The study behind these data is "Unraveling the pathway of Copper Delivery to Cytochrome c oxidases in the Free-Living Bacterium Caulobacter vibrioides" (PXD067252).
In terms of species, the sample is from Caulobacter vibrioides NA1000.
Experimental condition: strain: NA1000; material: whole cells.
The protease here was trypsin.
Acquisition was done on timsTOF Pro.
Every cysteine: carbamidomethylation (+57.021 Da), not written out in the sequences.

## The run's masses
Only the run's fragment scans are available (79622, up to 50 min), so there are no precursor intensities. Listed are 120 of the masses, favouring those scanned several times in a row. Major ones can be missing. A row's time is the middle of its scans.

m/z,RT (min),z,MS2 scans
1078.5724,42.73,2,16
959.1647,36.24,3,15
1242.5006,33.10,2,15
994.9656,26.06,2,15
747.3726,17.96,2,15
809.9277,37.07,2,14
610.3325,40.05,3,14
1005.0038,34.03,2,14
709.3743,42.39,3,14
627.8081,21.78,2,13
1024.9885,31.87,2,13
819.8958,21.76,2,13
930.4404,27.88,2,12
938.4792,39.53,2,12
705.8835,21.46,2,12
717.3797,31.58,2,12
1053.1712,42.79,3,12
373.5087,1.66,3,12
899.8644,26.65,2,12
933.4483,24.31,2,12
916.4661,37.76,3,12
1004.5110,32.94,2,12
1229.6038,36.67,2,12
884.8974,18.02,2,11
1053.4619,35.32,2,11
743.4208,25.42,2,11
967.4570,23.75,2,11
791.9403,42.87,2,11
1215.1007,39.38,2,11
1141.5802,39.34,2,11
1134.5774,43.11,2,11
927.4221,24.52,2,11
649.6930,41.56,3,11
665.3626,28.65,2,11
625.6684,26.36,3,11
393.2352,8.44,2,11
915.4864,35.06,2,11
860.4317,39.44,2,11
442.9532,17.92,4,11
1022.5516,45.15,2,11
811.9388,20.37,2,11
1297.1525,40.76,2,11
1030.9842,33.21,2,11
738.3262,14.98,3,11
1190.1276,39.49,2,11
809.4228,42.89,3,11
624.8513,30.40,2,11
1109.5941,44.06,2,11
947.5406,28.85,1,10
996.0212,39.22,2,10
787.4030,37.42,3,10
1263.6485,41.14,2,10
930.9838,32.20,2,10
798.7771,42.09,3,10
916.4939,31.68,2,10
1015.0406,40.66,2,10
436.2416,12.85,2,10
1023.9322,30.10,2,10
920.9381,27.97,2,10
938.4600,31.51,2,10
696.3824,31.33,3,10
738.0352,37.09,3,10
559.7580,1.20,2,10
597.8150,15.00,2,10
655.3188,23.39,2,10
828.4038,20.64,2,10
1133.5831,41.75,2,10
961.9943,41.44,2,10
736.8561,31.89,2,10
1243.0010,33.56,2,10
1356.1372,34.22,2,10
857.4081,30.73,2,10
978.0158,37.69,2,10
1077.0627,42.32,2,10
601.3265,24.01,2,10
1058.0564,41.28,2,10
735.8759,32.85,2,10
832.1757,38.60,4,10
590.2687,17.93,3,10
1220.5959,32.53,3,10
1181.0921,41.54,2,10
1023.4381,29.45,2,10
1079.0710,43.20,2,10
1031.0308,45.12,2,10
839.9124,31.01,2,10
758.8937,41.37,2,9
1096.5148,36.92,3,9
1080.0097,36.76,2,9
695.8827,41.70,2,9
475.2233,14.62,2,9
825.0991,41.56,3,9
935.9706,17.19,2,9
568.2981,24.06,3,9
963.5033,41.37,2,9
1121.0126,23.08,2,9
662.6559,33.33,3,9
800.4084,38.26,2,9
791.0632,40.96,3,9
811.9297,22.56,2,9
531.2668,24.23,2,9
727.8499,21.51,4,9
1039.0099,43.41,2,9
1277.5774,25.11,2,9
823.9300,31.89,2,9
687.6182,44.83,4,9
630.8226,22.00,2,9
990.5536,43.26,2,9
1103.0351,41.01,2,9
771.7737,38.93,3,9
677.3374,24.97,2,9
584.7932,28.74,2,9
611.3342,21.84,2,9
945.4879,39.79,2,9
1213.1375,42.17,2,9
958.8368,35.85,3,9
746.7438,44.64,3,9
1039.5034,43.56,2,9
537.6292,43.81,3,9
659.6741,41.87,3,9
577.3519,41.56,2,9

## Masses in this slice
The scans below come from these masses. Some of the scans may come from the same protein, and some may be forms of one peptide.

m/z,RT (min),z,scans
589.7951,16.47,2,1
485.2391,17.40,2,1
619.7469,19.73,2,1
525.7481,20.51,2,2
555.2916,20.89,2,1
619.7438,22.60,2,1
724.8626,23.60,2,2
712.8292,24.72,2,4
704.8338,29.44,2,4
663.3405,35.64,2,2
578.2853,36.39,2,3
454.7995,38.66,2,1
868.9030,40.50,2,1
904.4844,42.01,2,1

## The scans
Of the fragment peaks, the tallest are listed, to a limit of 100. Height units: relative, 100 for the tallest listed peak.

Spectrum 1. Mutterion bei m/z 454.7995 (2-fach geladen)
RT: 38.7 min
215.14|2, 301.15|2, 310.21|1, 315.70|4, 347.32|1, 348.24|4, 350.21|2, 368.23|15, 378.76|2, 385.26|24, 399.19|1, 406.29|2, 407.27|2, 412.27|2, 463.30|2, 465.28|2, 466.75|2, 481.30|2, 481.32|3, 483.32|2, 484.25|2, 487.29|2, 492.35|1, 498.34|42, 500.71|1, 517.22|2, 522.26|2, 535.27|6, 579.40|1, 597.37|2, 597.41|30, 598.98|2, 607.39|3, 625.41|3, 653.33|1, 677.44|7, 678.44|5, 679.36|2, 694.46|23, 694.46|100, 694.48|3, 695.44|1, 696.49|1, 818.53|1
Peptide call: TLPVLPLR
Probability correct: 0.99
From: Lon protease (lon, B8GX12)
Annotated peaks: 694.46 = y(6)+ | 498.34 = y(4)+ | 597.41 = y(5)+ | 385.26 = y(3)+ | 368.23 = y(3)-NH3+ | 677.44 = y(6)-NH3+ | 215.14 = b(2)+ | 407.27 = internal PVLP | 310.21 = internal LPV

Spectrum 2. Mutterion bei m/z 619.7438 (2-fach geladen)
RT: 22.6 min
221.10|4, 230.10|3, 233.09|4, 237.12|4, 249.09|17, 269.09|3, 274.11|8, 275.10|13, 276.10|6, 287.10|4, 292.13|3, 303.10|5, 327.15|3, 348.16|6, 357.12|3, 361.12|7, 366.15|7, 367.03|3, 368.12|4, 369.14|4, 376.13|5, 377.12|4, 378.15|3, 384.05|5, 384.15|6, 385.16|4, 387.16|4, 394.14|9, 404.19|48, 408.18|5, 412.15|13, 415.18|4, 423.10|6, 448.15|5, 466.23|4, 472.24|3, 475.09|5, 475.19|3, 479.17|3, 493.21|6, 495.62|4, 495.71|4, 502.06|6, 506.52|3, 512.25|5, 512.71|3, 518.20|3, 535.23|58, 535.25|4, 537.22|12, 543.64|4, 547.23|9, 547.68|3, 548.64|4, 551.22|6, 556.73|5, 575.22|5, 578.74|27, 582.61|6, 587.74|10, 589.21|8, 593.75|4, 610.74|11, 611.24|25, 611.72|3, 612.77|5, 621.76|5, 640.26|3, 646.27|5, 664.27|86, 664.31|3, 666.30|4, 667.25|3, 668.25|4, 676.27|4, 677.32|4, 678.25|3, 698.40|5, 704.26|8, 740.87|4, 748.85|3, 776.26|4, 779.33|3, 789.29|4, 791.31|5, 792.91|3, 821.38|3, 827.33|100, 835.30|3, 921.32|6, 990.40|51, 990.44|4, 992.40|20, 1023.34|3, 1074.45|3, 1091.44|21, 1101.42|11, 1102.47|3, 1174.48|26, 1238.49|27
Peptide call: M(+15.99)TYYEMGGDR
Probability correct: 0.99
From: Uncharacterized protein CC_3663 (CC_3663, Q9A2A3)
Annotated peaks: 827.33 = y(7)+ | 664.27 = y(6)+ | 535.23 = y(5)+ | 990.40 = y(8)+ | 404.19 = y(4)+ | 611.24 = prec-NH3++ | 1091.44 = y(9)+ | 249.09 = b(2)+ | 412.15 = b(3)+ | 537.22 = y(9)-H2O++ | 610.74 = prec-H2O++ | 587.74 = prec-CH4SO++ | 394.14 = b(3)-H2O+ | 547.23 = a(4)+ | 704.26 = b(5)+ | 348.16 = b(3)-CH4SO+ | 575.22 = b(4)+ | 646.27 = y(6)-H2O+ | 221.10 = a(2)+ | 495.71 = y(8)++ | 387.16 = y(4)-NH3+ | 676.27 = a(5)+ | 835.30 = b(6)+ | 518.20 = y(5)-NH3+ | 640.26 = b(5)-CH4SO+

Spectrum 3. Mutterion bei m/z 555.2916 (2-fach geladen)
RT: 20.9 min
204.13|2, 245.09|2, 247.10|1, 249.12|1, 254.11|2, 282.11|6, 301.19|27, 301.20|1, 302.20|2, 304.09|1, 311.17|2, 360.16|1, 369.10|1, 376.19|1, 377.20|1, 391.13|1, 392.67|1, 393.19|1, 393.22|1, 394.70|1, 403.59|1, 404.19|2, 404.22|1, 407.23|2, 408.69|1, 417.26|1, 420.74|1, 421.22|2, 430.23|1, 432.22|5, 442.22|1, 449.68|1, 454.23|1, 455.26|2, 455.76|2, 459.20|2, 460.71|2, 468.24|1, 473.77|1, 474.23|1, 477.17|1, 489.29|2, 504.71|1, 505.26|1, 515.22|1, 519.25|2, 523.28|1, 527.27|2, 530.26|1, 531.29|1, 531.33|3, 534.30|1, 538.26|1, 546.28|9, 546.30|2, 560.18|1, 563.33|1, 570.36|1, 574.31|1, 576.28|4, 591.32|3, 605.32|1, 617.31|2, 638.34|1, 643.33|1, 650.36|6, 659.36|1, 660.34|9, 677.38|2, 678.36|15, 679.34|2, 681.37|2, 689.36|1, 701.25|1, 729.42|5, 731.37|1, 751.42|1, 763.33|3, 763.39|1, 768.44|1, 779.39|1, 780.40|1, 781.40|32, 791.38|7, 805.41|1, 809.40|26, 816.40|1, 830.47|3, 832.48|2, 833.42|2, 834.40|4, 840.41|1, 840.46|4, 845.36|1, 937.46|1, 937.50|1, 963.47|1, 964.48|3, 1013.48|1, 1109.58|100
Peptide call: RTYIGSMPGK
Probability correct: 0.99
From: Lon protease (lon, B8GX12)
Annotated peaks: 301.19 = y(3)+ | 809.40 = b(7)+ | 678.36 = b(6)+ | 546.28 = prec-H2O++ | 660.34 = b(6)-H2O+ | 791.38 = b(7)-H2O+ | 650.36 = a(6)+ | 432.22 = y(4)+ | 834.40 = y(8)-H2O+ | 576.28 = y(6)+ | 591.32 = b(5)+ | 519.25 = y(5)+ | 204.13 = y(2)+ | 421.22 = b(3)+ | 404.19 = b(3)-NH3+ | 534.30 = b(4)+ | 393.22 = a(3)+ | 963.47 = b(9)+ | 563.33 = a(5)+ | 468.24 = y(9)-H2O++ | 689.36 = y(7)+ | 574.31 = b(5)-NH3+

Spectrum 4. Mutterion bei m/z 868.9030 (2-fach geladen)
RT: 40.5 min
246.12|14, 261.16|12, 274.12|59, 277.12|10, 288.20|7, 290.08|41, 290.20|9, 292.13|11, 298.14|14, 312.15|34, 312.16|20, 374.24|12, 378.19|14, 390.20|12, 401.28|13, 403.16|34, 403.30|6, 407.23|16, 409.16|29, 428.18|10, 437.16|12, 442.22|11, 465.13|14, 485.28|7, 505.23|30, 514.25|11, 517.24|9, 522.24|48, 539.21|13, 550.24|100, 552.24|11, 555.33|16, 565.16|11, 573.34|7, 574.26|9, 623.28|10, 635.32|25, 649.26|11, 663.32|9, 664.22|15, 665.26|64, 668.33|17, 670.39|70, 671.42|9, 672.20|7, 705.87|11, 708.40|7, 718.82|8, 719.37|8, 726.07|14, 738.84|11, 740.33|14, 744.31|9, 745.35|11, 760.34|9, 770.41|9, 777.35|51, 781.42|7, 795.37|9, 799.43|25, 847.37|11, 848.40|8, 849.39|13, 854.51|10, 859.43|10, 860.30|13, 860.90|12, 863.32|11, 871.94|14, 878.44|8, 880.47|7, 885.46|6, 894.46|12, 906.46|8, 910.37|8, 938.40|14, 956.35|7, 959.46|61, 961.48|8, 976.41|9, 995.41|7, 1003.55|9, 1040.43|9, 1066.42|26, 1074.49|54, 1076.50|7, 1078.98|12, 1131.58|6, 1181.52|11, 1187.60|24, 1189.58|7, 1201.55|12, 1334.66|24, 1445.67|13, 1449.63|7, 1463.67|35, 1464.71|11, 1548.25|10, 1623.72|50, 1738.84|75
Peptide call: ICEFLDCEPGDILR
Probability correct: 0.99
From: Cro/CI family transcriptional regulator (CCNA_03379, A0A0H3CER7)
Annotated peaks: 550.24 = b(4)+ | 670.39 = y(6)+ | 959.46 = y(8)+ | 274.12 = b(2)+ | 1074.49 = y(9)+ | 1623.72 = y(13)+ | 522.24 = a(4)+ | 1463.67 = y(12)+ | 403.16 = b(3)+ | 505.23 = internal EFLD | 799.43 = y(7)+ | 635.32 = a(5)+ | 1187.60 = y(10)+ | 1334.66 = y(11)+ | 555.33 = y(5)-H2O+ | 246.12 = a(2)+ | 401.28 = y(3)+ | 1445.67 = y(12)-H2O+ | 390.20 = internal EFL | 760.34 = b(6)-H2O+ | 663.32 = b(5)+ | 288.20 = y(2)+ | 781.42 = y(7)-H2O+ | 573.34 = y(5)+ | 1449.63 = b(12)+

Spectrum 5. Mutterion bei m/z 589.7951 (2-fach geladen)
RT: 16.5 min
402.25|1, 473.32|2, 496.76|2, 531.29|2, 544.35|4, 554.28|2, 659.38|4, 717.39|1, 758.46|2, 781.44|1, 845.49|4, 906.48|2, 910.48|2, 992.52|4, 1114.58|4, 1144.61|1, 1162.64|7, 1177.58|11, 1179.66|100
Peptide call: ADM(+15.99)SVDAGLRK
Probability correct: 0.90
From: Uncharacterized protein CC_3663 (CC_3663, Q9A2A3)
Annotated peaks: 659.38 = y(6)+ | 992.52 = y(9)+ | 845.49 = y(8)+ | 544.35 = y(5)+ | 758.46 = y(7)+ | 496.76 = y(9)++ | 554.28 = y(10)++ | 473.32 = y(4)+
Further peaks fit a co-eluting peptide: LREHLEQVR/2 at m/z 590.33, with 402.25 = y(3)+ | 531.29 = y(4)+ | 781.44 = y(6)+ | 906.48 = b(7)+ | 910.48 = y(7)+

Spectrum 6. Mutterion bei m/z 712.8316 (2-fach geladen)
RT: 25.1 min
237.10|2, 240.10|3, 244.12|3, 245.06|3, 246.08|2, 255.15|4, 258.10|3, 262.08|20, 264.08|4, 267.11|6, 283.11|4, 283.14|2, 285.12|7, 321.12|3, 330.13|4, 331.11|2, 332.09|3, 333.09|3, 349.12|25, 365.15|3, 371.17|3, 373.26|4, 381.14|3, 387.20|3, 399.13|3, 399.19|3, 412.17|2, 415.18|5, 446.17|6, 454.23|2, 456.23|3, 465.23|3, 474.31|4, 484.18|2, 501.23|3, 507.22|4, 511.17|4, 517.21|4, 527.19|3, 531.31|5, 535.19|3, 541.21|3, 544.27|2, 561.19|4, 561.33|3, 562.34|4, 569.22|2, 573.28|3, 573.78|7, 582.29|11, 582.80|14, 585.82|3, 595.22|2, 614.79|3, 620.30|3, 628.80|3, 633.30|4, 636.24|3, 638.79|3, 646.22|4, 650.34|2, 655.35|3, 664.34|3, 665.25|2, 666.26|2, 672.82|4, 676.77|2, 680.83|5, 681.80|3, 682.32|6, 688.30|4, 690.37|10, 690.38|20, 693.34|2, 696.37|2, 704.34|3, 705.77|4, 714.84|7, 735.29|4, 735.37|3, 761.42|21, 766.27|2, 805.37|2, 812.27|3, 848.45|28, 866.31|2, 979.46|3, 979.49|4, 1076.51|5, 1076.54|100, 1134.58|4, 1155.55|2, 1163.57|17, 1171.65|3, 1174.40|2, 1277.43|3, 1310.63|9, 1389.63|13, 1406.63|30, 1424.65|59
Peptide call: NM(+15.99)SPMSAESTVVR
Probability correct: 0.99
From: Lon protease (lon, B8GX12)
Annotated peaks: 1076.54 = y(10)+ | 1424.65 = prec+ | 848.45 = y(8)+ | 349.12 = b(3)+ | 761.42 = y(7)+ | 262.08 = b(2)+ | 690.38 = y(6)+ | 1163.57 = y(11)+ | 582.29 = y(11)++ | 1310.63 = y(12)+ | 285.12 = b(3)-CH4SO+ | 573.78 = y(11)-NH3++ | 446.17 = b(4)+ | 680.83 = prec-CH4SO++ | 646.22 = b(6)-H2O+ | 979.49 = y(9)+ | 474.31 = y(4)+ | 735.29 = b(7)+ | 373.26 = y(3)+ | 561.33 = y(5)+ | 573.28 = y(11)-H2O++ | 321.12 = a(3)+ | 332.09 = b(3)-NH3+ | 245.06 = b(2)-NH3+ | 331.11 = b(3)-H2O+

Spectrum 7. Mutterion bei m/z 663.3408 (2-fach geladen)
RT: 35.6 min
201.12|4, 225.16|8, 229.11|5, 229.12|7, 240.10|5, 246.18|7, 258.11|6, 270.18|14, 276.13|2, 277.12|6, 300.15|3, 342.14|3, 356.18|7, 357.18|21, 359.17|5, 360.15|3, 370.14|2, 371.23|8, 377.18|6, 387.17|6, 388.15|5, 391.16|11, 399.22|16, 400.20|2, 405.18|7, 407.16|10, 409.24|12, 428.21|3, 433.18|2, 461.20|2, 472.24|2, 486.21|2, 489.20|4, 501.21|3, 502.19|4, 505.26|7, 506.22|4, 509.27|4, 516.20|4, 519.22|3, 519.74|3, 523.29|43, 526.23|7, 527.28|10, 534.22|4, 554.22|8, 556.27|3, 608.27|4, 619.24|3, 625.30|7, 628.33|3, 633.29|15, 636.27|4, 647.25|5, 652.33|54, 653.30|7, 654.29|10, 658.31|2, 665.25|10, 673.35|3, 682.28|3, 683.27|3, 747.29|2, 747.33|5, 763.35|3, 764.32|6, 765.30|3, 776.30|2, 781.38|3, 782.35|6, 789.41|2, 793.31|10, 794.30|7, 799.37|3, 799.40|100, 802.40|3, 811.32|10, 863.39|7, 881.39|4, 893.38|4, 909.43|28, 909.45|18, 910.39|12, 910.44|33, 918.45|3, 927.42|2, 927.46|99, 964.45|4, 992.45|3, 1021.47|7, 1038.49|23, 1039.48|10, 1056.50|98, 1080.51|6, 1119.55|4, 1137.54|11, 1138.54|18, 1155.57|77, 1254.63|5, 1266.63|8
Peptide call: AVVEQFENYVK
Probability correct: 0.99
From: Lon protease (lon, B8GX12)
Annotated peaks: 799.40 = y(6)+ | 927.46 = y(7)+ | 1056.50 = y(8)+ | 1155.57 = y(9)+ | 652.33 = y(5)+ | 523.29 = y(4)+ | 910.44 = y(7)-NH3+ | 1038.49 = y(8)-H2O+ | 357.18 = internal VEQ | 1138.54 = y(9)-NH3+ | 909.45 = y(7)-H2O+ | 399.22 = b(4)+ | 270.18 = b(3)+ | 409.24 = y(3)+ | 391.16 = internal FEN | 407.16 = internal ENY | 1039.48 = y(8)-NH3+ | 527.28 = b(5)+ | 554.22 = internal FENY | 371.23 = a(4)+ | 229.12 = internal VE | 246.18 = y(2)+ | 405.18 = internal EQF | 258.11 = internal EQ | 377.18 = internal NYV | 277.12 = internal FE | 1080.51 = b(9)+ | 387.17 = internal EQF-H2O | 240.10 = internal EQ-H2O | 1254.63 = y(10)+ | 506.22 = internal ENYV | 201.12 = internal VE-CO | 509.27 = b(5)-H2O+ | 519.22 = internal QFEN | 276.13 = internal QF | 400.20 = y(6)++

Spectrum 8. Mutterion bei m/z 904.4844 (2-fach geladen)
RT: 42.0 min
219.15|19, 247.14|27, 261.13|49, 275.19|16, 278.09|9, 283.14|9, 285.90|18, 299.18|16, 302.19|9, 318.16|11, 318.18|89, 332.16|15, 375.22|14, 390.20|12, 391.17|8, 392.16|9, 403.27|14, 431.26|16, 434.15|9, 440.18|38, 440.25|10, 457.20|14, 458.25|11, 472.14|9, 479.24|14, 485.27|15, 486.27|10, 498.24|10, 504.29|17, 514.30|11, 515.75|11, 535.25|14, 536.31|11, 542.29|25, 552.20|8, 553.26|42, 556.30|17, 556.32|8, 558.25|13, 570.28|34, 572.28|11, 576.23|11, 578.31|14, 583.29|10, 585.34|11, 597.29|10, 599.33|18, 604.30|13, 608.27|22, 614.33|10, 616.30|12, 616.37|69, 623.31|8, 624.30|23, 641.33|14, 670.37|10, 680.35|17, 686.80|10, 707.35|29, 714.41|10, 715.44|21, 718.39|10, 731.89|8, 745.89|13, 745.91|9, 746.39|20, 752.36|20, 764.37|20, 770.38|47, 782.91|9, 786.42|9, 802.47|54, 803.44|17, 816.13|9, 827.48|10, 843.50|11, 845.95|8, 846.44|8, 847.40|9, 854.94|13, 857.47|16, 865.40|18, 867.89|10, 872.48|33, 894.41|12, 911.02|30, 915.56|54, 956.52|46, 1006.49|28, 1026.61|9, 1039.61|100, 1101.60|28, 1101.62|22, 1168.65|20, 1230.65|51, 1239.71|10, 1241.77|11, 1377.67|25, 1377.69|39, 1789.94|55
Peptide call: VFALM(+15.99)EGEISVLQVEK
Probability correct: 0.99
From: Lon protease (lon, B8GX12)
Annotated peaks: 318.18 = b(3)+ | 616.37 = y(5)+ | 802.47 = y(7)+ | 915.56 = y(8)+ | 1230.65 = y(11)+ | 1377.69 = y(12)+ | 872.48 = prec-CH4SO++ | 707.35 = b(6)+ | 1006.49 = b(9)+ | 247.14 = b(2)+ | 1101.62 = y(10)+ | 715.44 = y(6)+ | 746.39 = y(13)++ isotope | 764.37 = b(7)+ | 219.15 = a(2)+ | 599.33 = y(5)-NH3+ | 680.35 = y(12)-H2O++ | 431.26 = b(4)+ | 485.27 = y(4)-H2O+ | 375.22 = y(3)+ | 403.27 = a(4)+ | 479.24 = internal FALM(+15.99) | 578.31 = b(5)+ | 854.94 = y(15)++ | 745.89 = y(13)++ | 514.30 = b(5)-CH4SO+ | 486.27 = y(4)-NH3+ | 845.95 = y(15)-H2O++ | 846.44 = y(15)-NH3++
Further peaks fit a co-eluting peptide: QAADALAEPVGQIVEAVK/2 at m/z 904.99, with 457.20 = b(5)+ | 641.33 = b(7)+ | 1039.61 = y(10)+ | 1168.65 = y(11)+

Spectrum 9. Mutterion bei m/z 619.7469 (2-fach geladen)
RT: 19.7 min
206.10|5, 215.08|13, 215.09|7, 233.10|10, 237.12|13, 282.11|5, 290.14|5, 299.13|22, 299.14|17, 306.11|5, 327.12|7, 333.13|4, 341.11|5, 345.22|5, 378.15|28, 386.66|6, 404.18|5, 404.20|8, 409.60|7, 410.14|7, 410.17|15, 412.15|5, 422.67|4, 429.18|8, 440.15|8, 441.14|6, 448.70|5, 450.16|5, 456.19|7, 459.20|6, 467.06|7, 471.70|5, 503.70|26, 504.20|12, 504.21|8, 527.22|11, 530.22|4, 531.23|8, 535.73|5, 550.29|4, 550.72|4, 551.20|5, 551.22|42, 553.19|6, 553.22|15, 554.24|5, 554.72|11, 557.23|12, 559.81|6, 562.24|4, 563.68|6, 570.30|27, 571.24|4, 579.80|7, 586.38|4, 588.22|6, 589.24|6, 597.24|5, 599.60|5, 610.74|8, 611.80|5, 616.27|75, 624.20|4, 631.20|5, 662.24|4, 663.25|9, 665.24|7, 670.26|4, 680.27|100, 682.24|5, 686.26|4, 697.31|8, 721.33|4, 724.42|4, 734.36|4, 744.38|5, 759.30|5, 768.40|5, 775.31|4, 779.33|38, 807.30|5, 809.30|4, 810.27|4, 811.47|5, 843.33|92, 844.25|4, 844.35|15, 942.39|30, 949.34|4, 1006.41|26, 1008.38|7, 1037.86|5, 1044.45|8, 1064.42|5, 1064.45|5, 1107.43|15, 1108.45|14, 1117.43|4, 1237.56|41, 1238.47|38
Peptide call: MTYYEM(+15.99)GGDR
Probability correct: 0.99
From: Uncharacterized protein CC_3663 (CC_3663, Q9A2A3)
Annotated peaks: 680.27 = y(6)+ | 843.33 = y(7)+ | 616.27 = y(6)-CH4SO+ | 551.22 = y(5)+ | 779.33 = y(7)-CH4SO+ | 942.39 = y(8)-CH4SO+ | 378.15 = b(3)-H2O+ | 503.70 = y(8)++ | 1006.41 = y(8)+ | 1107.43 = y(9)+ | 215.08 = b(2)-H2O+ | 557.23 = internal TYYE | 233.10 = b(2)+ | 663.25 = y(6)-NH3+ | 610.74 = prec-H2O++ | 440.15 = internal YEM(+15.99) | 404.18 = y(4)+ | 471.70 = y(8)-CH4SO++ | 949.34 = b(8)+ | 662.24 = y(6)-H2O+ | 670.26 = b(5)-H2O+

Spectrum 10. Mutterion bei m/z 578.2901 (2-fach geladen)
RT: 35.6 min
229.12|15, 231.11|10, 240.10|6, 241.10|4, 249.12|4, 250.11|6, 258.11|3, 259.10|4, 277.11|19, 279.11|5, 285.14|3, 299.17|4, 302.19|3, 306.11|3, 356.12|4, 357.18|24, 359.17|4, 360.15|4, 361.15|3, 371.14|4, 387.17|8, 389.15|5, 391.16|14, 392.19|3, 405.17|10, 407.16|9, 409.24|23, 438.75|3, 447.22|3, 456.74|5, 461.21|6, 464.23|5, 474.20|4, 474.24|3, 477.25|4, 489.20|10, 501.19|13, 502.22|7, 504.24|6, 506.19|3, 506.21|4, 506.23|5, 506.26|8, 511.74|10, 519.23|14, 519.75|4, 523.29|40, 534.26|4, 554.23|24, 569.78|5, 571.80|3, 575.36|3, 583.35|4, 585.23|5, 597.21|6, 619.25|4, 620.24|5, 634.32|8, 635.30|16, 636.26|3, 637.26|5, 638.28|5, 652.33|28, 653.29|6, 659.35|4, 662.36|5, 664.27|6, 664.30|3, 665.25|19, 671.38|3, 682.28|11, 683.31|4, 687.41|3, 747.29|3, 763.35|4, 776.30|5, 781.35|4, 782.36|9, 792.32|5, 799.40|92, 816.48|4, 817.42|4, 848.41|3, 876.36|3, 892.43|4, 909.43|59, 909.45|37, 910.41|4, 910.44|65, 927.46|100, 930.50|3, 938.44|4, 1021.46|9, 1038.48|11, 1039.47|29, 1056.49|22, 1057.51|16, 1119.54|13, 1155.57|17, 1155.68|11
Compared with scan 7, the neutral mass is about 170.10 Da lighter. The peaks in common include scan 7's y(3)+, y(4)+, y(5)+, y(6)+, y(7)+ and y(8)+. Moved by the same mass: that scan's b(4)+ to 229.12 (b(2)+ here), b(5)+ to 357.18 (b(3)+ here), b(9)+ to 910.41 (b(7)+ here).
Peptide call: VEQFENYVK
Probability correct: 0.99
From: Lon protease (lon, B8GX12)
Annotated peaks: 927.46 = y(7)+ | 799.40 = y(6)+ | 910.44 = y(7)-NH3+ | 523.29 = y(4)+ | 909.45 = y(7)-H2O+ | 1039.47 = y(8)-NH3+ | 652.33 = y(5)+ | 357.18 = b(3)+ | 554.23 = internal FENY | 409.24 = y(3)+ | 1056.49 = y(8)+ | 1155.57 = prec+ | 635.30 = y(5)-NH3+ | 229.12 = b(2)+ | 391.16 = internal FEN | 1038.48 = y(8)-H2O+ | 405.17 = internal EQF | 407.16 = internal ENY | 782.36 = y(6)-NH3+ | 634.32 = y(5)-H2O+ | 387.17 = internal EQF-H2O | 506.26 = y(4)-NH3+ | 504.24 = b(4)+ | 240.10 = internal EQ-H2O | 389.15 = internal ENY-H2O | 569.78 = prec-NH3++ | 464.23 = y(7)++ | 910.41 = b(7)+ | 519.75 = y(8)-H2O++ | 258.11 = internal EQ

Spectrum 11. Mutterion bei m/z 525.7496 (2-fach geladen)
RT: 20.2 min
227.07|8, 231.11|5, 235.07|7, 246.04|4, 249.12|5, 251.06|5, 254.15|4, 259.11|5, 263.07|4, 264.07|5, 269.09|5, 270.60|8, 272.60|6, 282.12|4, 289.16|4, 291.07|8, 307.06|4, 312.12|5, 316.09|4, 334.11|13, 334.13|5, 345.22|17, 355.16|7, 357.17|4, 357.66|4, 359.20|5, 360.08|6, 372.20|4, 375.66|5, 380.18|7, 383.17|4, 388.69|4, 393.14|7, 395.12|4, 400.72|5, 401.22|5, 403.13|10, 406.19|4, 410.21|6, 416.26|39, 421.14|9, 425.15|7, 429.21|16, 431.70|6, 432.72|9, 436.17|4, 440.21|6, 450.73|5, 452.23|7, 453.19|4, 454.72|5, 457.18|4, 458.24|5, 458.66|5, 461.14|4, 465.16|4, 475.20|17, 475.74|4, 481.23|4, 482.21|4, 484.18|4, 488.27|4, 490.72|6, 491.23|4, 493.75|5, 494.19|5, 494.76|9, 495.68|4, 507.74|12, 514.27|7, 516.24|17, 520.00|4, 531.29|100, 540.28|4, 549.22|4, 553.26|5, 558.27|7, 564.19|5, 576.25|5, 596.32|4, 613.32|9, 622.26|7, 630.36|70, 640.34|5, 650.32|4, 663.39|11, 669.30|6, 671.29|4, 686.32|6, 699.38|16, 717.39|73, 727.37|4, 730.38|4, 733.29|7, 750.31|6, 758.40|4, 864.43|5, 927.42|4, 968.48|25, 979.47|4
Compared with scan 5, the neutral mass is about 128.09 Da lighter. Moved by the same mass: that scan's y(4)+ to 345.22 (y(3)+ here), y(5)+ to 416.26 (y(4)+ here), y(6)+ to 531.29 (y(5)+ here), y(7)+ to 630.36 (y(6)+ here), y(8)+ to 717.39 (y(7)+ here).
Peptide call: ADM(+15.99)SVDAGLR
Probability correct: 0.99
From: Uncharacterized protein CC_3663 (CC_3663, Q9A2A3)
Annotated peaks: 531.29 = y(5)+ | 717.39 = y(7)+ | 630.36 = y(6)+ | 416.26 = y(4)+ | 345.22 = y(3)+ | 699.38 = y(7)-H2O+ | 334.11 = b(3)+ | 403.13 = b(4)-H2O+ | 432.72 = y(8)++ | 613.32 = y(6)-NH3+ | 421.14 = b(4)+ | 514.27 = y(5)-NH3+ | 393.14 = a(4)+ | 864.43 = y(8)+ | 359.20 = y(7)++ | 493.75 = prec-CH4SO++ | 400.72 = y(8)-CH4SO++ | 481.23 = y(9)-H2O++ | 316.09 = b(3)-H2O+

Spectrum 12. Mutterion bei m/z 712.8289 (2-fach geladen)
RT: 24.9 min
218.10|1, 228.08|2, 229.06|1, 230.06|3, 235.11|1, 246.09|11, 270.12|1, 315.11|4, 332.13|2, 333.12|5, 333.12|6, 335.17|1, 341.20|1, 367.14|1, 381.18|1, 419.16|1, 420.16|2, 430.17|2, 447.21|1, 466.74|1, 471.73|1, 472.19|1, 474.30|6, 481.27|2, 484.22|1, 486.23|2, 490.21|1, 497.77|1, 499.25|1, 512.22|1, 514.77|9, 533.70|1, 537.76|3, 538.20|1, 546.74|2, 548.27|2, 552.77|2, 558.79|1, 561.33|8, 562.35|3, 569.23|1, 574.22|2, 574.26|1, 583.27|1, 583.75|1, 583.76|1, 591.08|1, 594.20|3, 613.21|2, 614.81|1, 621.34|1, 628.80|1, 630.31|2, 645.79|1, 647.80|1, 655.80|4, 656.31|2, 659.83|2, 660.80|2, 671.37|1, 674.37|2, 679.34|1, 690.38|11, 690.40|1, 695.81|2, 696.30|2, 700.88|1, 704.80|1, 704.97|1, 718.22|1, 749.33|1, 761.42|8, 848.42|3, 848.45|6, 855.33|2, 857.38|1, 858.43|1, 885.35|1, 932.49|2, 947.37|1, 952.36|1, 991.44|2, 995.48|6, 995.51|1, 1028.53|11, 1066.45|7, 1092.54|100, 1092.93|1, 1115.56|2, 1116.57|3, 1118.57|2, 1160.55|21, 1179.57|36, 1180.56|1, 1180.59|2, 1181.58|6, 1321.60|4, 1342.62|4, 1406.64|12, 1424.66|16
The same precursor as scan 6 and at about the same time. A modification may sit on another residue here, which would move the fragments between the two sites. Recurring here: that scan's y(4)+, y(5)+, y(6)+, y(7)+ and y(8)+.
Peptide call: NMSPM(+15.99)SAESTVVR
Probability correct: 0.99
From: Lon protease (lon, B8GX12)
Annotated peaks: 1092.54 = y(10)+ | 1179.57 = y(11)+ | 1424.66 = prec+ | 690.38 = y(6)+ | 1028.53 = y(10)-CH4SO+ | 246.09 = b(2)+ | 561.33 = y(5)+ | 761.42 = y(7)+ | 848.45 = y(8)+ | 995.48 = y(9)+ | 333.12 = b(3)+ | 474.30 = y(4)+ | 315.11 = b(3)-H2O+ | 655.80 = y(12)++ | 537.76 = y(10)-H2O++ | 1116.57 = y(11)-CH4SO+ isotope | 1115.56 = y(11)-CH4SO+ | 332.13 = internal SPM(+15.99) | 228.08 = b(2)-H2O+ | 430.17 = b(4)+ | 229.06 = b(2)-NH3+ | 419.16 = internal SPM(+15.99)S | 218.10 = a(2)+

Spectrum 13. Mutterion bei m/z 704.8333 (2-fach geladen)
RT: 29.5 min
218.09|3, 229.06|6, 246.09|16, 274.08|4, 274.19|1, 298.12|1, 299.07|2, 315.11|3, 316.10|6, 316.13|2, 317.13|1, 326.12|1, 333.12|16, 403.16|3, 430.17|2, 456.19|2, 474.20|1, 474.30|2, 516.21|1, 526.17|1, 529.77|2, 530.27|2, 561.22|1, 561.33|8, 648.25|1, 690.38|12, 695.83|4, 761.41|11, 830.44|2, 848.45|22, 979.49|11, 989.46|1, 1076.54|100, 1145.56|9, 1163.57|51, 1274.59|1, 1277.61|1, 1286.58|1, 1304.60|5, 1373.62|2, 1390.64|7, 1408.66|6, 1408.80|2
Against scan 12, this peptide measures about 15.99 Da lighter. Shared peaks include that scan's b(2)+, b(3)+, b(4)+, y(4)+, y(5)+, y(6)+, y(7)+ and y(8)+. Shifted by that mass: scan 12's y(9)+ to 979.49, y(10)+ to 1076.54, y(11)+ to 1163.57.
Peptide call: NMSPMSAESTVVR
Probability correct: 0.99
From: Lon protease (lon, B8GX12)
Annotated peaks: 1076.54 = y(10)+ | 1163.57 = y(11)+ | 848.45 = y(8)+ | 246.09 = b(2)+ | 333.12 = b(3)+ | 690.38 = y(6)+ | 761.41 = y(7)+ | 979.49 = y(9)+ | 1145.56 = y(11)-H2O+ | 561.33 = y(5)+ | 229.06 = b(2)-NH3+ | 1408.66 = prec+ | 316.10 = b(3)-NH3+ | 695.83 = prec-H2O++ | 315.11 = b(3)-H2O+ | 218.09 = a(2)+ | 403.16 = internal SPMS | 474.30 = y(4)+ | 430.17 = b(4)+ | 316.13 = internal MSP | 830.44 = y(8)-H2O+ | 530.27 = y(10)-H2O++ isotope | 529.77 = y(10)-H2O++ | 561.22 = b(5)+ | 516.21 = internal PMSAE | 274.19 = y(2)+ | 648.25 = b(6)+

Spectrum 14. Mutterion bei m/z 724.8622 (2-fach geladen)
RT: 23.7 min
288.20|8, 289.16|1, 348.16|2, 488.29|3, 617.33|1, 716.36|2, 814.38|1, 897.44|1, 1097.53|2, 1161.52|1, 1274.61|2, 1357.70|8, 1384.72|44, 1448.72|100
Peptide call: M(+15.99)SLGGVRDEAEIR
Probability correct: 0.90
From: Lon protease (lon, B8GX12)
Annotated peaks: 1448.72 = prec+ | 288.20 = y(2)+ | 488.29 = y(4)+ | 1274.61 = b(12)+ | 1097.53 = b(11)-CH4SO+ | 716.36 = prec-NH3++ | 348.16 = b(3)+ | 617.33 = y(5)+ | 1161.52 = b(11)+

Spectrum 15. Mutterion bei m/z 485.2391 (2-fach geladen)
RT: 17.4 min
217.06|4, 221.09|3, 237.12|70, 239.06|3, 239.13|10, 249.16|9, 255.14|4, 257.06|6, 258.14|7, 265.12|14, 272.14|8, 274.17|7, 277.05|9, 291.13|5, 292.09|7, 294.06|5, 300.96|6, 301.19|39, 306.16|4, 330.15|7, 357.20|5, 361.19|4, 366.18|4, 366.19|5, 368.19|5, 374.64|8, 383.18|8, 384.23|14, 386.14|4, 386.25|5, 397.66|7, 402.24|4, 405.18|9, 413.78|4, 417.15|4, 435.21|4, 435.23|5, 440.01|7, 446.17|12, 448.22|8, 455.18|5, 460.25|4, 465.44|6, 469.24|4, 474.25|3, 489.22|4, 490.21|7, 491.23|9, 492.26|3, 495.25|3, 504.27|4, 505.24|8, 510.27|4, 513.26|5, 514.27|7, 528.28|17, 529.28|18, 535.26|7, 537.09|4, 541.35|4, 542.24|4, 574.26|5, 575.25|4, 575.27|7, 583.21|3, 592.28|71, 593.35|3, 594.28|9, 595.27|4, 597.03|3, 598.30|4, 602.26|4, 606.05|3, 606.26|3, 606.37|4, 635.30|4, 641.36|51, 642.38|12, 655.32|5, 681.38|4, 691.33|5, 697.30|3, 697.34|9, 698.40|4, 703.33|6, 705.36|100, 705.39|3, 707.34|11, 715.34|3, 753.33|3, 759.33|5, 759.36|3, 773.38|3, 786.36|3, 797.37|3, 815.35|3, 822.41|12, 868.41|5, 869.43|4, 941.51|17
Peptide call: TYIGSM(+15.99)PGK
Probability correct: 0.99
From: Lon protease (lon, B8GX12)
Annotated peaks: 705.36 = y(7)+ | 592.28 = y(6)+ | 237.12 = a(2)+ | 641.36 = y(7)-CH4SO+ | 301.19 = y(3)+ | 265.12 = b(2)+ | 384.23 = y(4)-CH4SO+ | 405.18 = internal IGSM(+15.99) | 448.22 = y(4)+ | 535.26 = y(5)+ | 574.26 = y(6)-H2O+ | 868.41 = y(8)+ | 575.25 = y(6)-NH3+

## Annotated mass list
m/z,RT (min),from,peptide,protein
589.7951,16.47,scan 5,ADM(+15.99)SVDAGLRK,CC_3663
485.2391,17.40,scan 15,TYIGSM(+15.99)PGK,lon
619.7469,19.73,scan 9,MTYYEM(+15.99)GGDR,CC_3663
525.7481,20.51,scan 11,ADM(+15.99)SVDAGLR,CC_3663
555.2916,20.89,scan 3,RTYIGSMPGK,lon
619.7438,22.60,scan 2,M(+15.99)TYYEMGGDR,CC_3663
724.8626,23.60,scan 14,M(+15.99)SLGGVRDEAEIR,lon
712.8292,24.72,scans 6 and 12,NM(+15.99)SPMSAESTVVR,lon
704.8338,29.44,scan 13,NMSPMSAESTVVR,lon
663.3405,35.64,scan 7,AVVEQFENYVK,lon
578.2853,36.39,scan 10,VEQFENYVK,lon
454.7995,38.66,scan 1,TLPVLPLR,lon
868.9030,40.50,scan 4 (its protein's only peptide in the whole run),ICEFLDCEPGDILR,Cro/CI family transcriptional regulator (A0A0H3CER7) (rests on one peptide)
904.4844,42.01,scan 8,VFALM(+15.99)EGEISVLQVEK,lon

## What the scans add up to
- Scans 1, 3, 6, 7, 8, 10, 12, 13, 14 and 15: 8 peptides of Lon protease (lon, B8GX12). These scans cover residues 6-13, 129-139, 192-207, 276-288, 376-388 and 392-401 of its 799 residues.
- Scans 2, 5, 9 and 11: 3 peptides of Uncharacterized protein CC_3663 (CC_3663, Q9A2A3). These scans cover residues 17-27 and 207-216 of its 250 residues.